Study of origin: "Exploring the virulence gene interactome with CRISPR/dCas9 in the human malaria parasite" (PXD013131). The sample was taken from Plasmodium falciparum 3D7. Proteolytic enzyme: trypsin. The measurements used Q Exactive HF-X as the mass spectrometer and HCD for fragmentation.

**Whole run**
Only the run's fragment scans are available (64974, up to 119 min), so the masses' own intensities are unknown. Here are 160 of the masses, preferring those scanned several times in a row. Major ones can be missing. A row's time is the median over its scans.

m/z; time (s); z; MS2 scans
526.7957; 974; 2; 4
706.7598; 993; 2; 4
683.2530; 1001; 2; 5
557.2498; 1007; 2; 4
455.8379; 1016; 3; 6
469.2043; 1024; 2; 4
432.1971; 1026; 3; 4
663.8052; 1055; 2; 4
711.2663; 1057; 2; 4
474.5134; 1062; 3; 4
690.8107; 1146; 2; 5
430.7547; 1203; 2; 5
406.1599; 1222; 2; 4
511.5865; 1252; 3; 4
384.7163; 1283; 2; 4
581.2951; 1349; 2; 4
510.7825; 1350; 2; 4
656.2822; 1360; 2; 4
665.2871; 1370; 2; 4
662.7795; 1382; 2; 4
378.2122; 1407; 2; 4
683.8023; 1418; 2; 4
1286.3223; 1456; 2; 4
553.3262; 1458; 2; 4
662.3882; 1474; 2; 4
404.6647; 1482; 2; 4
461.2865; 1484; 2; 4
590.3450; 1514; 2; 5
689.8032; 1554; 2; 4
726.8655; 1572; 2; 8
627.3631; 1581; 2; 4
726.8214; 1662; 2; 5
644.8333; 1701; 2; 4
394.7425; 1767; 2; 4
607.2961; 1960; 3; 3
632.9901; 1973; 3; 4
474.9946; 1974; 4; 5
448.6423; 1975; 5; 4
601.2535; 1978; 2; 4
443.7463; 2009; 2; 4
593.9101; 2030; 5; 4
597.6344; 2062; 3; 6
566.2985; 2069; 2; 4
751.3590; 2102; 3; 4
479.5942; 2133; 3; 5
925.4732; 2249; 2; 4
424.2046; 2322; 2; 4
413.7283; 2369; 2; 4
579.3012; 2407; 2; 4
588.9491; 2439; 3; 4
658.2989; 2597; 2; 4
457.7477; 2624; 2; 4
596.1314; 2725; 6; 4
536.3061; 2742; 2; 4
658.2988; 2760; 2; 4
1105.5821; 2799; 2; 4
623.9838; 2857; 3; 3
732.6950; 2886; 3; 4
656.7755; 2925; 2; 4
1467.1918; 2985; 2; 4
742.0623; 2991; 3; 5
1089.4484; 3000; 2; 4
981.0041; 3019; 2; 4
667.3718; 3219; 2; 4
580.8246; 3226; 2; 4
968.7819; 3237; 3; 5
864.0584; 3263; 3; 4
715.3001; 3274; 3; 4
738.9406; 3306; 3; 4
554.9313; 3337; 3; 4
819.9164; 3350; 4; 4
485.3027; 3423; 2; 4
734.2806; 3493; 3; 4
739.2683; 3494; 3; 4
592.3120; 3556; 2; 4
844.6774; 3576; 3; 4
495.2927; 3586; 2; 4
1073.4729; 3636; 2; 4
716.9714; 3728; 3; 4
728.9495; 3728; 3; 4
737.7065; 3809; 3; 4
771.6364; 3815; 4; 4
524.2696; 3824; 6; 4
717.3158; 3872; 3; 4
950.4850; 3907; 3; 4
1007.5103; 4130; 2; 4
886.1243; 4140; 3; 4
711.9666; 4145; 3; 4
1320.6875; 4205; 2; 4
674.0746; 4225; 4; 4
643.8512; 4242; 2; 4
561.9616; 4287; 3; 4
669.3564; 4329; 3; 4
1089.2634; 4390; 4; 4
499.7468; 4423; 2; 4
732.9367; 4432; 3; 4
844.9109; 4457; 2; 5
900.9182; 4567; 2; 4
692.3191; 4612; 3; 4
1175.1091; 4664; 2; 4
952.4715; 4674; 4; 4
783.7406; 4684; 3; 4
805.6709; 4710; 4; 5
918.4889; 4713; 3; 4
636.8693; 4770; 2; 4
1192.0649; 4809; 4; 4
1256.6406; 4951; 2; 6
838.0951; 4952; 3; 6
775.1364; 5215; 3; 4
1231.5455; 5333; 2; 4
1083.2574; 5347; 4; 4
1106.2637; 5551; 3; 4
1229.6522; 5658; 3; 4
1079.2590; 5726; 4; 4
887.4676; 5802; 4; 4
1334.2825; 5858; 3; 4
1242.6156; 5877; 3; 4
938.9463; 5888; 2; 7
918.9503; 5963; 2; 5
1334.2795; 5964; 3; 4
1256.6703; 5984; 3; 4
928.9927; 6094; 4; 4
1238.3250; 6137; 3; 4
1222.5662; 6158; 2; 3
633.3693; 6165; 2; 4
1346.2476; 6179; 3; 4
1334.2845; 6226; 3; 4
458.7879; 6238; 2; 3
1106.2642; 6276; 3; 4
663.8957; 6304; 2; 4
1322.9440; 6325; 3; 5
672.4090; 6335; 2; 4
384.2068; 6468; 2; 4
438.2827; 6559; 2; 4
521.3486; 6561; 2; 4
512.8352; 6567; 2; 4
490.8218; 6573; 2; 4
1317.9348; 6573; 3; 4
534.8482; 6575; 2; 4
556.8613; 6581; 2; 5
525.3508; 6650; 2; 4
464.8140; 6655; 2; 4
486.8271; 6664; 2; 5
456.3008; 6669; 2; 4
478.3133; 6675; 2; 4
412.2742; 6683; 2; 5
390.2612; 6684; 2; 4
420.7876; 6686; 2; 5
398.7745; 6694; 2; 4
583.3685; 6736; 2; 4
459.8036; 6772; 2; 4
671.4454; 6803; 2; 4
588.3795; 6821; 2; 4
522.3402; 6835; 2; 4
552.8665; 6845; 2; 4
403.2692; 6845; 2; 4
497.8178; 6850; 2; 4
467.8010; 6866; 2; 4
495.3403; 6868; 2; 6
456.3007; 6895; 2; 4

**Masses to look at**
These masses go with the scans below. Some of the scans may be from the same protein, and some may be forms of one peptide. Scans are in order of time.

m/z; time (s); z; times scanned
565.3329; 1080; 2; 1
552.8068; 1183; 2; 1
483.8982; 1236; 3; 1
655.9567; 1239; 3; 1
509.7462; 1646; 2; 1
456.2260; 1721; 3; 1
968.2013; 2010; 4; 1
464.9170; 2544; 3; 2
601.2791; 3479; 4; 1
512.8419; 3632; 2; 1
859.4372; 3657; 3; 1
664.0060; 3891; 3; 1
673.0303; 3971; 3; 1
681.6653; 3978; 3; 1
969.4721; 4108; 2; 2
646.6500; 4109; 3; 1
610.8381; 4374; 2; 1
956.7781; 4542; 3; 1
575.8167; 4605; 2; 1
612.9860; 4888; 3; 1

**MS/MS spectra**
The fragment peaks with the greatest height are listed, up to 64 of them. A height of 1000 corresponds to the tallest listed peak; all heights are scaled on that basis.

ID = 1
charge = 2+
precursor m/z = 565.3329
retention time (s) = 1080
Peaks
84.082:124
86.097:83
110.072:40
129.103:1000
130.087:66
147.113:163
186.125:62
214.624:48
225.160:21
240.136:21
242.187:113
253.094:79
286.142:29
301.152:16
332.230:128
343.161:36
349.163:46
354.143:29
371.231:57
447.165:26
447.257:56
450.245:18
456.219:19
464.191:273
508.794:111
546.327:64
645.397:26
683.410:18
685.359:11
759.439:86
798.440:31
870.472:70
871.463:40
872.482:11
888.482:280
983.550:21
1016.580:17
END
Assigned peaks:
147.113	y1 +K
332.230	y3 +GK
447.257	y4 +D
546.327	y5 +V
645.397	y6 +V
759.439	y7 +N
888.482	y8 +E
1016.580	y9 +K
508.794	y9++
242.187	b2 +LK
371.231	b3 +E
683.410	b6 +NVV
798.440	b7 +D
983.550	b9 +GK
129.103	y1-H2O
130.087	y1-NH3
870.472	y8-H2O
871.463	y8-NH3
225.160	b2-NH3
186.125	internal GK
301.152	internal DGK
343.161	internal ENV
84.082	immonium K-NH3
86.097	immonium L/I
Sequence: LKENVVDGKK
Estimated confidence: firm
Other candidates: none in contention
From: Knob-associated histidine-rich protein (PF3D7_0202000, Q9TY99)

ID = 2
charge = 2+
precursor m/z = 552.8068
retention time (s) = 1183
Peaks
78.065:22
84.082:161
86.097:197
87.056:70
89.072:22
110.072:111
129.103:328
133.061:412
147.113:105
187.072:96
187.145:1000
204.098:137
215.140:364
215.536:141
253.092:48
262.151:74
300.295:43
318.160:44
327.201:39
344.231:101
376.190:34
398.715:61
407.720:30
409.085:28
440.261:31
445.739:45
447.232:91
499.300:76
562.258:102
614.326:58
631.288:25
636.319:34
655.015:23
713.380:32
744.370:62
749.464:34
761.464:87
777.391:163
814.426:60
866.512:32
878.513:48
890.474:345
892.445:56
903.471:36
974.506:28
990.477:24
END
Assigned peaks:
147.113	y1 +K
499.300	y4 +SHK
614.326	y5 +D
777.391	y6 +Y
890.474	y7 +L
445.739	y7++
215.140	b2 +TI
129.103	y1-H2O
187.145	a2
84.082	immonium K-NH3
86.097	immonium L/I
110.072	immonium H
Sequence: TILYDSHKK
Estimated confidence: firm
Other candidates: none in contention
From: Aminomethyltransferase, mitochondrial, putative (PF3D7_1365500, Q8I6T0)

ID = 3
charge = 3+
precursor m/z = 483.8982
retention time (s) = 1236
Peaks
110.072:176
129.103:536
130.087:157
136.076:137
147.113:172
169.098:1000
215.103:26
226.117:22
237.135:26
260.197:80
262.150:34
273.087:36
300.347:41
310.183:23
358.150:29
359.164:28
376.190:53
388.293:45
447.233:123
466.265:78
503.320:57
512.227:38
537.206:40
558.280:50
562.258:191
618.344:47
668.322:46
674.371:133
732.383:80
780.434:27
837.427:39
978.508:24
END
Assigned peaks:
147.113	y1 +K
260.197	y2 +L
388.293	y3 +K
503.320	y4 +D
618.344	y5 +D
732.383	y6 +N
558.280	y9++ +HVM[Oxidation]
668.322	y11++ +GY
129.103	y1-H2O
130.087	y1-NH3
358.150	internal GYH
110.072	immonium H
136.076	immonium Y
Sequence: NGYHVM[Oxidation]NDDKLK
Estimated confidence: firm
Other candidates: none in contention
From: High molecular weight rhoptry protein 2 (RhopH2, C0H571)

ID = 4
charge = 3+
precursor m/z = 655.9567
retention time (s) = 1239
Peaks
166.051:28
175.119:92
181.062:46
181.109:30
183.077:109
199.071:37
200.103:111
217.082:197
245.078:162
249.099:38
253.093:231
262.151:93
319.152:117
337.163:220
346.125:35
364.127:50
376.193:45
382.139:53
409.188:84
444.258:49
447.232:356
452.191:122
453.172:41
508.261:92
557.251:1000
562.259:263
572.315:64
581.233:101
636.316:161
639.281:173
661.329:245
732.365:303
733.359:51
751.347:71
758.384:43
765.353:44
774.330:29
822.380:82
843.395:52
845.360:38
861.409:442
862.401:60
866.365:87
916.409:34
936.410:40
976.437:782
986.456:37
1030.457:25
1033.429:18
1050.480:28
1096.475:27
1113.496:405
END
Assigned peaks:
175.119	y1 +R
262.151	y2 +S
409.188	y3 +M[Oxidation]
508.261	y4 +V
636.316	y5 +Q
765.353	y6 +E
822.380	y7 +G
936.410	y8 +N
1050.480	y9 +N
861.409	y16++
245.078	b2 +DE
346.125	b3 +T
774.330	b7
845.360	b8 +A
916.409	b9 +A
1030.457	b10 +N
444.258	y4-CH4SO
572.315	y5-CH4SO
758.384	y7-CH4SO
1033.429	y9-NH3
217.082	a2
Sequence: DETADKNAANNGEQVM[Oxidation]SR
Estimated confidence: firm
Other candidates: none in contention
From: Knob-associated histidine-rich protein (PF3D7_0202000, Q9TY99)

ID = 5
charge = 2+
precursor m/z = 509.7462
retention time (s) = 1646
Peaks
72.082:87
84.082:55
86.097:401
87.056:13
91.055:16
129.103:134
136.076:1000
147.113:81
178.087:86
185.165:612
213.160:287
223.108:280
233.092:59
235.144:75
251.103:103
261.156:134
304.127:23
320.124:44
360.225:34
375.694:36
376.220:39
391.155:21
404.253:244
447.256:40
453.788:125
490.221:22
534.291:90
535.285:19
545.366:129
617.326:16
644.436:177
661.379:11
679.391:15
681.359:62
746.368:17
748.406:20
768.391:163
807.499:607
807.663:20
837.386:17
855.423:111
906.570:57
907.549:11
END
Assigned peaks:
147.113	y1 +K
261.156	y2 +N
360.225	y3 +V
447.256	y4 +S
534.291	y5 +S
681.359	y6 +F
768.391	y7 +S
855.423	y8 +S
251.103	b2 +YS
129.103	y1-H2O
375.694	y7-H2O++
233.092	b2-H2O
320.124	b3-H2O
223.108	a2
72.082	immonium V
84.082	immonium K-NH3
87.056	immonium N
136.076	immonium Y
Sequence: YSSFSSVNK
Estimated confidence: firm
Other candidates: none in contention
From: Knob-associated histidine-rich protein (PF3D7_0202000, Q9TY99)

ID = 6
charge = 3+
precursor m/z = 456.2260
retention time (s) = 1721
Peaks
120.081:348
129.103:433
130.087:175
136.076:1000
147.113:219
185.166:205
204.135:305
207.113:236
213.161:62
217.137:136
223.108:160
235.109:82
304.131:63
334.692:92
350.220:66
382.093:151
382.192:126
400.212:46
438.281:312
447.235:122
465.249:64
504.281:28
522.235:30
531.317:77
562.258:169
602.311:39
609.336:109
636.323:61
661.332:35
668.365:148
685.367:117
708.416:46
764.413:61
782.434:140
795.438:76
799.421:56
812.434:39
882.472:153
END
Compared with scan 5, the neutral mass is about 348.18 Da heavier. The peaks in common include that scan's y1. Moved by the same mass: that scan's y2 to 609.336 (y5 here), y3 to 708.416 (y6 here), y4 to 795.438 (y7 here), y5 to 882.472 (y8 here).
Assigned peaks:
147.113	y1 +K
204.135	y2 +G
609.336	y5 +NKY
708.416	y6 +V
795.438	y7 +S
882.472	y8 +S
602.311	y11++ +SSF
129.103	y1-H2O
130.087	y1-NH3
223.108	a2
207.113	internal SF-CO
235.109	internal SF
120.081	immonium F
136.076	immonium Y
Sequence: YSSFSSVNKYGK
Estimated confidence: firm
Other candidates: none in contention
From: Knob-associated histidine-rich protein (PF3D7_0202000, Q9TY99)

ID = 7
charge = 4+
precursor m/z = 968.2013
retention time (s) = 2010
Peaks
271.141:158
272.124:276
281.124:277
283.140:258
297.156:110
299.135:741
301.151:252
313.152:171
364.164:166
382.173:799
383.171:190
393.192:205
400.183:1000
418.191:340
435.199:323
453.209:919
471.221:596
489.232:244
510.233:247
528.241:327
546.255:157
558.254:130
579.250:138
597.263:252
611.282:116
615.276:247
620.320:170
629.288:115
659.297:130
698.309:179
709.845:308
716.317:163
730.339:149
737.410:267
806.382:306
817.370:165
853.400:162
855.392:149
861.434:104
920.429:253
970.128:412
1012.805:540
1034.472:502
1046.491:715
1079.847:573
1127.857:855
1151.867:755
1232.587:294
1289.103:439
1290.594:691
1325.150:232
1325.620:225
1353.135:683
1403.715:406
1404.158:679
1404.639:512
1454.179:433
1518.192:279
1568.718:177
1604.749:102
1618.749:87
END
Assigned peaks:
393.192	y3 +MSR
620.320	y5 +QV
806.382	y7 +GE
920.429	y8 +N
1034.472	y9 +N
1290.594	y12 +NAA
709.845	y13++ +K
1604.749	y15 +AD
853.400	y16++ +T
1289.103	y24++
1353.135	y26++ +GA
1454.179	y28++ +TT
1518.192	y30++ +GA
1568.718	y31++ +T
1079.847	y32+++ +T
1127.857	y34+++ +GS
418.191	b5
489.232	b6 +A
546.255	b7 +G
299.135	b4-H2O
400.183	b5-H2O
471.221	b6-H2O
528.241	b7-H2O
615.276	b8-H2O
716.317	b9-H2O
817.370	b10-H2O
Sequence: GASTTAGSTTGATTGANAVQSKDETADKNAANNGEQVMSR
Estimated confidence: good
Other candidates: none in contention
From: Knob-associated histidine-rich protein (PF3D7_0202000, Q9TY99)

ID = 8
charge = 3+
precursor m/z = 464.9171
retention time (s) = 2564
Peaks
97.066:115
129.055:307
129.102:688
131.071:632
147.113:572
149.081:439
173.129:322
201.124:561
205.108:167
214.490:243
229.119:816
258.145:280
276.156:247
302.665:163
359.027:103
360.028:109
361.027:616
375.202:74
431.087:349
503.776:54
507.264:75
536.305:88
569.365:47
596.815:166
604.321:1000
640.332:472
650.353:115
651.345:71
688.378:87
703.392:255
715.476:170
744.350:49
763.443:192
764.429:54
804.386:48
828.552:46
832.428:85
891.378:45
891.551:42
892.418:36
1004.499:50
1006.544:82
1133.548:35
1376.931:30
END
Assigned peaks:
147.113	y1 +K
276.156	y2 +E
536.305	y4 +FI
650.353	y5 +N
763.443	y6 +I
503.776	y8++ +DK
596.815	y10++ +GE
640.332	y11++ +S
201.124	b2 +IS
258.145	b3 +G
1004.499	b9
129.102	y1-H2O
173.129	a2
375.202	internal INF
Sequence: ISGEDKINFIEK
Estimated confidence: firm
Other candidates: none in contention
From: Aminomethyltransferase, mitochondrial, putative (PF3D7_1365500, Q8I6T0)

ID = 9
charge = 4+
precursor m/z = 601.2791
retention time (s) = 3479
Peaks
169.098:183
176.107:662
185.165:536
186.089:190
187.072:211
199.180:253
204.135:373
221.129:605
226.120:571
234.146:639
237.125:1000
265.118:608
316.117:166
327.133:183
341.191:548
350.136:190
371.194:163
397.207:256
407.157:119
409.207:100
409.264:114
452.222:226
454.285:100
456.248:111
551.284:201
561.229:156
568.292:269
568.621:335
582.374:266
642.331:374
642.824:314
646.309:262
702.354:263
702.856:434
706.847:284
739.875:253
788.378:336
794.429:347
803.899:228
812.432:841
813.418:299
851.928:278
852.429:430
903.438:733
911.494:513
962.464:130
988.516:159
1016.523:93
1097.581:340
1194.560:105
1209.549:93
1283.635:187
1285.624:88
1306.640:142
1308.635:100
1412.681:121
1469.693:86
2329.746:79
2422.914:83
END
Assigned peaks:
204.135	y2 +GK
341.191	y3 +H
454.285	y4 +I
582.374	y5 +K
812.432	y7 +DD
911.494	y8 +V
456.248	y8++
1097.581	y9 +W
1283.635	y11 +GE
642.331	y11++
1412.681	y12 +E
706.847	y12++
788.378	y13++ +Y
794.429	y7-H2O
221.129	a2
316.117	internal EGE
350.136	internal YAD
407.157	internal YADG
Sequence: FTYADGATYEGEWVDDKIHGK
Estimated confidence: firm
Other candidates: none in contention
From: MORN repeat-containing protein 1 (PF3D7_1031200, Q8IJ93)

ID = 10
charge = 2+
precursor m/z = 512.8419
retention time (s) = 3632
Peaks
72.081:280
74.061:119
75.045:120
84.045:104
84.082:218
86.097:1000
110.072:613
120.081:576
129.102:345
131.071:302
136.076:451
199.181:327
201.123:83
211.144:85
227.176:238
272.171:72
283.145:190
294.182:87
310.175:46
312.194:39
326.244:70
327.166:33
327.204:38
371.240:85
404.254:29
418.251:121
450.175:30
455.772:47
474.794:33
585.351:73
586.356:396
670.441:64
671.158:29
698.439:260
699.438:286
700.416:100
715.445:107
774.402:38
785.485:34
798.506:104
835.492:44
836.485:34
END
Assigned peaks:
586.356	y5
699.438	y6 +L
798.506	y7 +V
227.176	b2 +LL
326.244	b3 +V
129.102	y1-H2O
199.181	a2
327.166	internal PQT
72.081	immonium V
74.061	immonium T
84.045	immonium Q-NH3
84.082	immonium K-NH3
86.097	immonium L/I
Sequence: LLVLPQTLK
Estimated confidence: good
Other candidates: none in contention
From: LEM3/CDC50 family protein, putative (PF3D7_1133300, Q8II31)

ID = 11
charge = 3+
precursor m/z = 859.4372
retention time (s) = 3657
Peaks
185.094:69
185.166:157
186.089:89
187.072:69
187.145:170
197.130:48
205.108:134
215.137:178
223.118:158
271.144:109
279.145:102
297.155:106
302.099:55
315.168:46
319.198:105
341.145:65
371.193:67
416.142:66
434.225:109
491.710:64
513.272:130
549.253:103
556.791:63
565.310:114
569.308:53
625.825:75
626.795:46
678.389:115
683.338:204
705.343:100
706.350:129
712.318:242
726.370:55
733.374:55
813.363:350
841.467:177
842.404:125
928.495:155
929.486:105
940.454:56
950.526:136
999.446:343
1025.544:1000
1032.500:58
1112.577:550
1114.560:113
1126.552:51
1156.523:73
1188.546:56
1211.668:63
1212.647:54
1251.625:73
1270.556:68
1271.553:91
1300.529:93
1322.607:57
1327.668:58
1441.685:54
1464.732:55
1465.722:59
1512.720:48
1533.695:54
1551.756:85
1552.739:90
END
Assigned peaks:
565.310	y4
678.389	y5 +I
841.467	y6 +Y
928.495	y7 +S
1025.544	y8 +P
513.272	y8++
1112.577	y9 +S
556.791	y9++
1441.685	y12 +DDV
1512.720	y13 +A
215.137	b2 +IT
950.526	b8
625.825	b11++ +NAD
683.338	b12++ +D
1464.732	b13 +V
1551.756	b14 +S
197.130	b2-H2O
706.350	b6-H2O
187.145	a2
185.094	internal SP
186.089	internal NA
187.072	internal AD
302.099	internal ADD
371.193	internal VSPS
416.142	internal NADD
Sequence: ITEDKHLINADDVSPSYINLYR
Estimated confidence: firm
Other candidates: none in contention
From: High molecular weight rhoptry protein 2 (RhopH2, C0H571)

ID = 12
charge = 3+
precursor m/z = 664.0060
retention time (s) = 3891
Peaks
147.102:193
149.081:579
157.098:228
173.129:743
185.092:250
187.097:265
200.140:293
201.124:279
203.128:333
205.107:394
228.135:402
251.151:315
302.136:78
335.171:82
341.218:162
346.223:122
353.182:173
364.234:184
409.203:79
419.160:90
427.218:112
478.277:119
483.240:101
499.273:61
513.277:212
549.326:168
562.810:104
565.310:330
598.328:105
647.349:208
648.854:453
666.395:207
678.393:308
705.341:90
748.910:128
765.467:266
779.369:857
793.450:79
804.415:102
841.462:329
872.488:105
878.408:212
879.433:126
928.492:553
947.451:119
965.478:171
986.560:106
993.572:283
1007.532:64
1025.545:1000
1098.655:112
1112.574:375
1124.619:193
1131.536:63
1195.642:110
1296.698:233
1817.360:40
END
Compared with scan 11, this peptide measures about 586.29 Da lighter. Shared peaks include that scan's y4, y5, y6, y7, y8, y8++ and y9. Shifted by that mass: that scan's b8 to 364.234 (b3 here), b14 to 965.478 (b9 here).
Assigned peaks:
565.310	y4
678.393	y5 +I
841.462	y6 +Y
928.492	y7 +S
1025.545	y8 +P
513.277	y8++
1112.574	y9 +S
251.151	b2 +HL
364.234	b3 +I
478.277	b4 +N
779.369	b7 +ADD
965.478	b9 +VS
483.240	b9++
1007.532	y8-H2O
346.223	b3-H2O
947.451	b9-H2O
1131.536	b11-H2O
302.136	internal DVS
341.218	internal LIN
Sequence: HLINADDVSPSYINLYR
Estimated confidence: firm
Other candidates: none in contention
From: High molecular weight rhoptry protein 2 (RhopH2, C0H571)

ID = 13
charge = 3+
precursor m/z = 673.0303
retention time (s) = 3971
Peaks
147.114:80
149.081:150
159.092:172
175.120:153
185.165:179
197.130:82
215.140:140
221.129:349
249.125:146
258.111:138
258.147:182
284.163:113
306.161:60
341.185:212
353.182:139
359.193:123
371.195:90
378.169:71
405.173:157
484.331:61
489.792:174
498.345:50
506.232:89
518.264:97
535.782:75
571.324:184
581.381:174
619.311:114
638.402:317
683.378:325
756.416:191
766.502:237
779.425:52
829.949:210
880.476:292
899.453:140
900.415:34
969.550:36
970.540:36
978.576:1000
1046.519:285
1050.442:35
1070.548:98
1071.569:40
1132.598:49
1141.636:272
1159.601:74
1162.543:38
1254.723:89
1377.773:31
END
Assigned peaks:
175.120	y1 +R
484.331	y4 +PIV
581.381	y5 +P
638.402	y6 +G
766.502	y7 +K
978.576	y9 +PD
489.792	y9++
1141.636	y10 +Y
571.324	y10++
1254.723	y11 +L
756.416	y13++ +EQ
829.949	y14++ +F
880.476	y15++ +T
258.147	b3 +SGI
359.193	b4 +T
683.378	y12-NH3++
341.185	b4-H2O
197.130	internal IT-H2O
215.140	internal IT
221.129	internal TF-CO
249.125	internal TF
258.111	internal EQ
353.182	internal EQL-H2O
371.195	internal EQL
378.169	internal TFE
518.264	internal FEQL
Sequence: SGITFEQLYPDKGPPIVR
Estimated confidence: firm
Other candidates: none in contention
From: AP2 domain transcription factor (PF3D7_0604100, C6KSN9)

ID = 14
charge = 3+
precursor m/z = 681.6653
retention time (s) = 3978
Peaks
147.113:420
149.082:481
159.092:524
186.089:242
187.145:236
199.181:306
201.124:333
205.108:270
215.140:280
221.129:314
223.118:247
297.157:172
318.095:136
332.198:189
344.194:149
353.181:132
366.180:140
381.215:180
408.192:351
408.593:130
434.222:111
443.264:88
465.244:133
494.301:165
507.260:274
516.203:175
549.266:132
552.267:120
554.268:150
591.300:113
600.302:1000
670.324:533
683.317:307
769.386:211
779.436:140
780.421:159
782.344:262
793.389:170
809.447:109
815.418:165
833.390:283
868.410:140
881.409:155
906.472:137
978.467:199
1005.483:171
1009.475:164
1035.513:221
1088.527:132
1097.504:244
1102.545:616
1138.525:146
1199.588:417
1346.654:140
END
Assigned peaks:
147.113	y1 +K
408.192	y3 +NM[Oxidation]
507.260	y4 +V
670.324	y5 +Y
833.390	y6 +Y
554.268	b4
780.421	b6 +II
1097.504	b9 +SDD
549.266	b9++
344.194	y3-CH4SO
443.264	y4-CH4SO
769.386	y6-CH4SO
Sequence: FDKYIISDDLYYVNM[Oxidation]K
Estimated confidence: firm
Other candidates: none in contention
From: High molecular weight rhoptry protein 2 (RhopH2, C0H571)

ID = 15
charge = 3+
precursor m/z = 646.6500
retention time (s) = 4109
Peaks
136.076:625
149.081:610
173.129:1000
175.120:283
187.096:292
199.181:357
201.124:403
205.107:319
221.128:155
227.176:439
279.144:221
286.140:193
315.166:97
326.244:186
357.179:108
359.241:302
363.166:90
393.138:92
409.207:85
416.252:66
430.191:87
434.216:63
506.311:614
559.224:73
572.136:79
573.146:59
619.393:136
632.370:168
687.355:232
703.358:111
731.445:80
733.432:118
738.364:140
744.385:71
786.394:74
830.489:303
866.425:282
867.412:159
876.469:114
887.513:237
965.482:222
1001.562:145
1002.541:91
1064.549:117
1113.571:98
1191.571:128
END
Assigned peaks:
175.120	y1 +R
359.241	y3 +AL
506.311	y4 +F
619.393	y5 +I
733.432	y6 +N
830.489	y7 +P
887.513	y8 +G
1001.562	y9 +N
201.124	b2 +TV
315.166	b3 +N
430.191	b4 +D
1113.571	y10-NH3
173.129	a2
136.076	immonium Y
Sequence: TVNDYSQENGPNIFALR
Estimated confidence: firm
Other candidates: none in contention
From: Knob-associated histidine-rich protein (PF3D7_0202000, Q9TY99)

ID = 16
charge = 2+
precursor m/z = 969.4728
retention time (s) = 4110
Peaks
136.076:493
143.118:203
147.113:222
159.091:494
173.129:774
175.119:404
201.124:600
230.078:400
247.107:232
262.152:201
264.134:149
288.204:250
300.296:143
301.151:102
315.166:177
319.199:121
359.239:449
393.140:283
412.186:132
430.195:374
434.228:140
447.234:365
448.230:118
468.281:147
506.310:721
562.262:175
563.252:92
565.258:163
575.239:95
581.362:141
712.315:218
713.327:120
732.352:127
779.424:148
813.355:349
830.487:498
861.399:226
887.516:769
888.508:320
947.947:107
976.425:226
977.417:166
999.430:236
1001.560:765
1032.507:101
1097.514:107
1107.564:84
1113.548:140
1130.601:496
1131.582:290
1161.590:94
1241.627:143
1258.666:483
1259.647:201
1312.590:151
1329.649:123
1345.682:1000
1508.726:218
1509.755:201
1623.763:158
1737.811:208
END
The same neutral mass as scan 15, at another charge and at about the same time. Recurring here: that scan's b3, b4, y1, y3, y4, y7, y8 and y9.
Assigned peaks:
175.119	y1 +R
288.204	y2 +L
359.239	y3 +A
506.310	y4 +F
830.487	y7 +PNI
887.516	y8 +G
1001.560	y9 +N
1130.601	y10 +E
1258.666	y11 +Q
1345.682	y12 +S
1508.726	y13 +Y
1623.763	y14 +D
1737.811	y15 +N
201.124	b2 +TV
315.166	b3 +N
430.195	b4 +D
1113.548	y10-NH3
1241.627	y11-NH3
412.186	b4-H2O
575.239	b5-H2O
173.129	a2
230.078	internal ND
393.140	internal NDY
136.076	immonium Y
Sequence: TVNDYSQENGPNIFALR
Estimated confidence: firm
Other candidates: none in contention
From: Knob-associated histidine-rich protein (PF3D7_0202000, Q9TY99)

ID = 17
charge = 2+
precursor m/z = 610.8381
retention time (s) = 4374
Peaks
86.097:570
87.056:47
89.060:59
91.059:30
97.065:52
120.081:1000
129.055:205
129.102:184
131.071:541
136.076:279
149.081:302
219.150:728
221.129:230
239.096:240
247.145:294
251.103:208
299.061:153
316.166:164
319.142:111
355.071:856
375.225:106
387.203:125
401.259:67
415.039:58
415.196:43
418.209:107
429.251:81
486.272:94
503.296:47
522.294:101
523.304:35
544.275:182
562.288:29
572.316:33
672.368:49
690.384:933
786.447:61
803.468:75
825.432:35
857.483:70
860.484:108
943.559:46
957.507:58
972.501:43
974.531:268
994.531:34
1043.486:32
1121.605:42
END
Assigned peaks:
375.225	y3 +LDK
522.294	y4 +F
690.384	y6 +PA
803.468	y7 +I
860.484	y8 +G
974.531	y9 +N
1121.605	y10 +F
247.145	b2 +VF
418.209	b4 +NG
129.102	y1-H2O
672.368	y6-H2O
786.447	y7-NH3
957.507	y9-NH3
219.150	a2
316.166	internal PAF
319.142	internal FNG
429.251	internal IPAF
544.275	internal PAFLD
86.097	immonium L/I
87.056	immonium N
120.081	immonium F
Sequence: VFNGIPAFLDK
Estimated confidence: firm
Other candidates: none in contention
From: High molecular weight rhoptry protein 2 (RhopH2, C0H571)

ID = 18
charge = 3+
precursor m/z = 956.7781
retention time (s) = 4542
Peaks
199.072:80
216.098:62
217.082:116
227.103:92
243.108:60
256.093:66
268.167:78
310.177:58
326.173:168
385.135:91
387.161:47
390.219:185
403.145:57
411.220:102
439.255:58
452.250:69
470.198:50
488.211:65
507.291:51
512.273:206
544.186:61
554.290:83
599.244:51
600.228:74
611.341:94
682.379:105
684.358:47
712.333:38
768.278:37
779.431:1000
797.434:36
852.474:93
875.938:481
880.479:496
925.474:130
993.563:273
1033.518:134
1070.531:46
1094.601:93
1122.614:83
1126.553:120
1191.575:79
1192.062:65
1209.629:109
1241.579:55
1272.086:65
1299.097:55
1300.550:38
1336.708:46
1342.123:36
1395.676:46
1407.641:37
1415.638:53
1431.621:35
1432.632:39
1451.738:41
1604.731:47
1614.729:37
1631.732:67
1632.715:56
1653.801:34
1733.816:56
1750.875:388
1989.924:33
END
Assigned peaks:
507.291	y4
852.474	y7 +TIM
1094.601	y9 +NK
1336.708	y11 +EI
1451.738	y12 +D
1653.801	y14 +SD
1750.875	y15 +P
875.938	y15++
925.474	y16++ +V
1033.518	y18++ +SE
1126.553	y20++ +GE
1241.579	y22++ +TE
387.161	b4
488.211	b5 +T
1733.816	y15-NH3
256.093	b3-NH3
470.198	b5-H2O
599.244	b6-H2O
600.228	b6-NH3
326.173	internal EVP
403.145	internal EGES
544.186	internal PSDDE
Sequence: GSQNTEGESEVPSDDEINKTIMNFVK
Estimated confidence: good
Other candidates: none in contention
From: High molecular weight rhoptry protein 2 (RhopH2, C0H571)

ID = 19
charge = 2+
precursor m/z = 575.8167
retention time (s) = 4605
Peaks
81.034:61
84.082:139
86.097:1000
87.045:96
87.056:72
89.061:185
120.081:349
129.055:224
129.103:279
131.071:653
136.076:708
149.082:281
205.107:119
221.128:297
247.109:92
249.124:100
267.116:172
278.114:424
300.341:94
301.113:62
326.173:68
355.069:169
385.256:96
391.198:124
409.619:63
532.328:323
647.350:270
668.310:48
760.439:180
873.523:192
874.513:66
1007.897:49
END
Assigned peaks:
385.256	y3 +PLR
532.328	y4 +F
647.350	y5 +D
760.439	y6 +I
873.523	y7 +L
278.114	b2 +YN
391.198	b3 +L
86.097	immonium L/I
87.056	immonium N
120.081	immonium F
136.076	immonium Y
Sequence: YNLIDFPLR
Estimated confidence: firm
Other candidates: none in contention
From: GTP:AMP phosphotransferase (GAK, Q8I1T1)

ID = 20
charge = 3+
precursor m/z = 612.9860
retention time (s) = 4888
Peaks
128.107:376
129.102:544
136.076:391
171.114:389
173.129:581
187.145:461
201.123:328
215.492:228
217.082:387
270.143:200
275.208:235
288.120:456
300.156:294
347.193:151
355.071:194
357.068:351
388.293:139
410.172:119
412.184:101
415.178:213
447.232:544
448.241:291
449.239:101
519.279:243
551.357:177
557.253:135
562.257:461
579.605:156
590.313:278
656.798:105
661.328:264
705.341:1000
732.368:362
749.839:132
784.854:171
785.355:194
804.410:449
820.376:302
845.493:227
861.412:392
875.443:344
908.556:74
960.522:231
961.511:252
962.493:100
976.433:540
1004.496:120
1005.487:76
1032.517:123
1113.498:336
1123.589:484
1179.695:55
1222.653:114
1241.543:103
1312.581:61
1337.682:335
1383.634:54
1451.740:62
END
Assigned peaks:
275.208	y2 +KK
388.293	y3 +I
551.357	y4 +Y
845.493	y6 +FF
960.522	y7 +D
1123.589	y8 +Y
1222.653	y9 +V
1337.682	y10 +D
201.123	b2 +VT
129.102	y1-H2O
173.129	a2
288.120	internal TDA
300.156	internal DAI
410.172	internal DFF
136.076	immonium Y
Sequence: VTDAIDVYDFFYIKK
Estimated confidence: firm
Other candidates: none in contention
From: High molecular weight rhoptry protein 2 (RhopH2, C0H571)

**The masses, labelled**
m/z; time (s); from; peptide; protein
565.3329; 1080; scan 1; LKENVVDGKK; Knob-associated histidine-rich protein (Q9TY99)
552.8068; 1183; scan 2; TILYDSHKK; Aminomethyltransferase, mitochondrial, putative (Q8I6T0)
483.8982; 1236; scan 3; NGYHVM[Oxidation]NDDKLK; RhopH2
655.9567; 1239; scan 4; DETADKNAANNGEQVM[Oxidation]SR; Knob-associated histidine-rich protein (Q9TY99)
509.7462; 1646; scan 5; YSSFSSVNK; Knob-associated histidine-rich protein (Q9TY99)
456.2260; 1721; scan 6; YSSFSSVNKYGK; Knob-associated histidine-rich protein (Q9TY99)
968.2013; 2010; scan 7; GASTTAGSTTGATTGANAVQSKDETADKNAANNGEQVMSR; Knob-associated histidine-rich protein (Q9TY99)
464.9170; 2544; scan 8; ISGEDKINFIEK; Aminomethyltransferase, mitochondrial, putative (Q8I6T0)
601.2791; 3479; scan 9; FTYADGATYEGEWVDDKIHGK; MORN repeat-containing protein 1 (Q8IJ93)
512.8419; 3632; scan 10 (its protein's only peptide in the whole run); LLVLPQTLK; LEM3/CDC50 family protein, putative (Q8II31) (rests on one peptide)
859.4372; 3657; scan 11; ITEDKHLINADDVSPSYINLYR; RhopH2
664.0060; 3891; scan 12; HLINADDVSPSYINLYR; RhopH2
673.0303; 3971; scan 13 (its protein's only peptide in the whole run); SGITFEQLYPDKGPPIVR; AP2 domain transcription factor (C6KSN9) (rests on one peptide)
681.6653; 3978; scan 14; FDKYIISDDLYYVNM[Oxidation]K; RhopH2
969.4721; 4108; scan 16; TVNDYSQENGPNIFALR; Knob-associated histidine-rich protein (Q9TY99)
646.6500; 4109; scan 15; TVNDYSQENGPNIFALR; Knob-associated histidine-rich protein (Q9TY99)
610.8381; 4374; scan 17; VFNGIPAFLDK; RhopH2
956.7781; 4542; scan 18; GSQNTEGESEVPSDDEINKTIMNFVK; RhopH2
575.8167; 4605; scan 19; YNLIDFPLR; GAK
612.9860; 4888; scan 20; VTDAIDVYDFFYIKK; RhopH2

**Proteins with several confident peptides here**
- Scans 1, 4, 5, 6, 7, 15 and 16: 6 peptides of Knob-associated histidine-rich protein (PF3D7_0202000, Q9TY99). These scans cover residues 165-174, 194-210, 343-354 and 596-635 of its 654 residues.
- Scans 2 and 8: 2 peptides of Aminomethyltransferase, mitochondrial, putative (PF3D7_1365500, Q8I6T0). These scans cover residues 31-39 and 85-96 of its 406 residues.
- Scans 3, 11, 12, 14, 17, 18 and 20: 7 peptides of High molecular weight rhoptry protein 2 (RhopH2, C0H571). These scans cover residues 130-155, 256-266, 293-308, 412-433, 632-643 and 972-986 of its 1378 residues.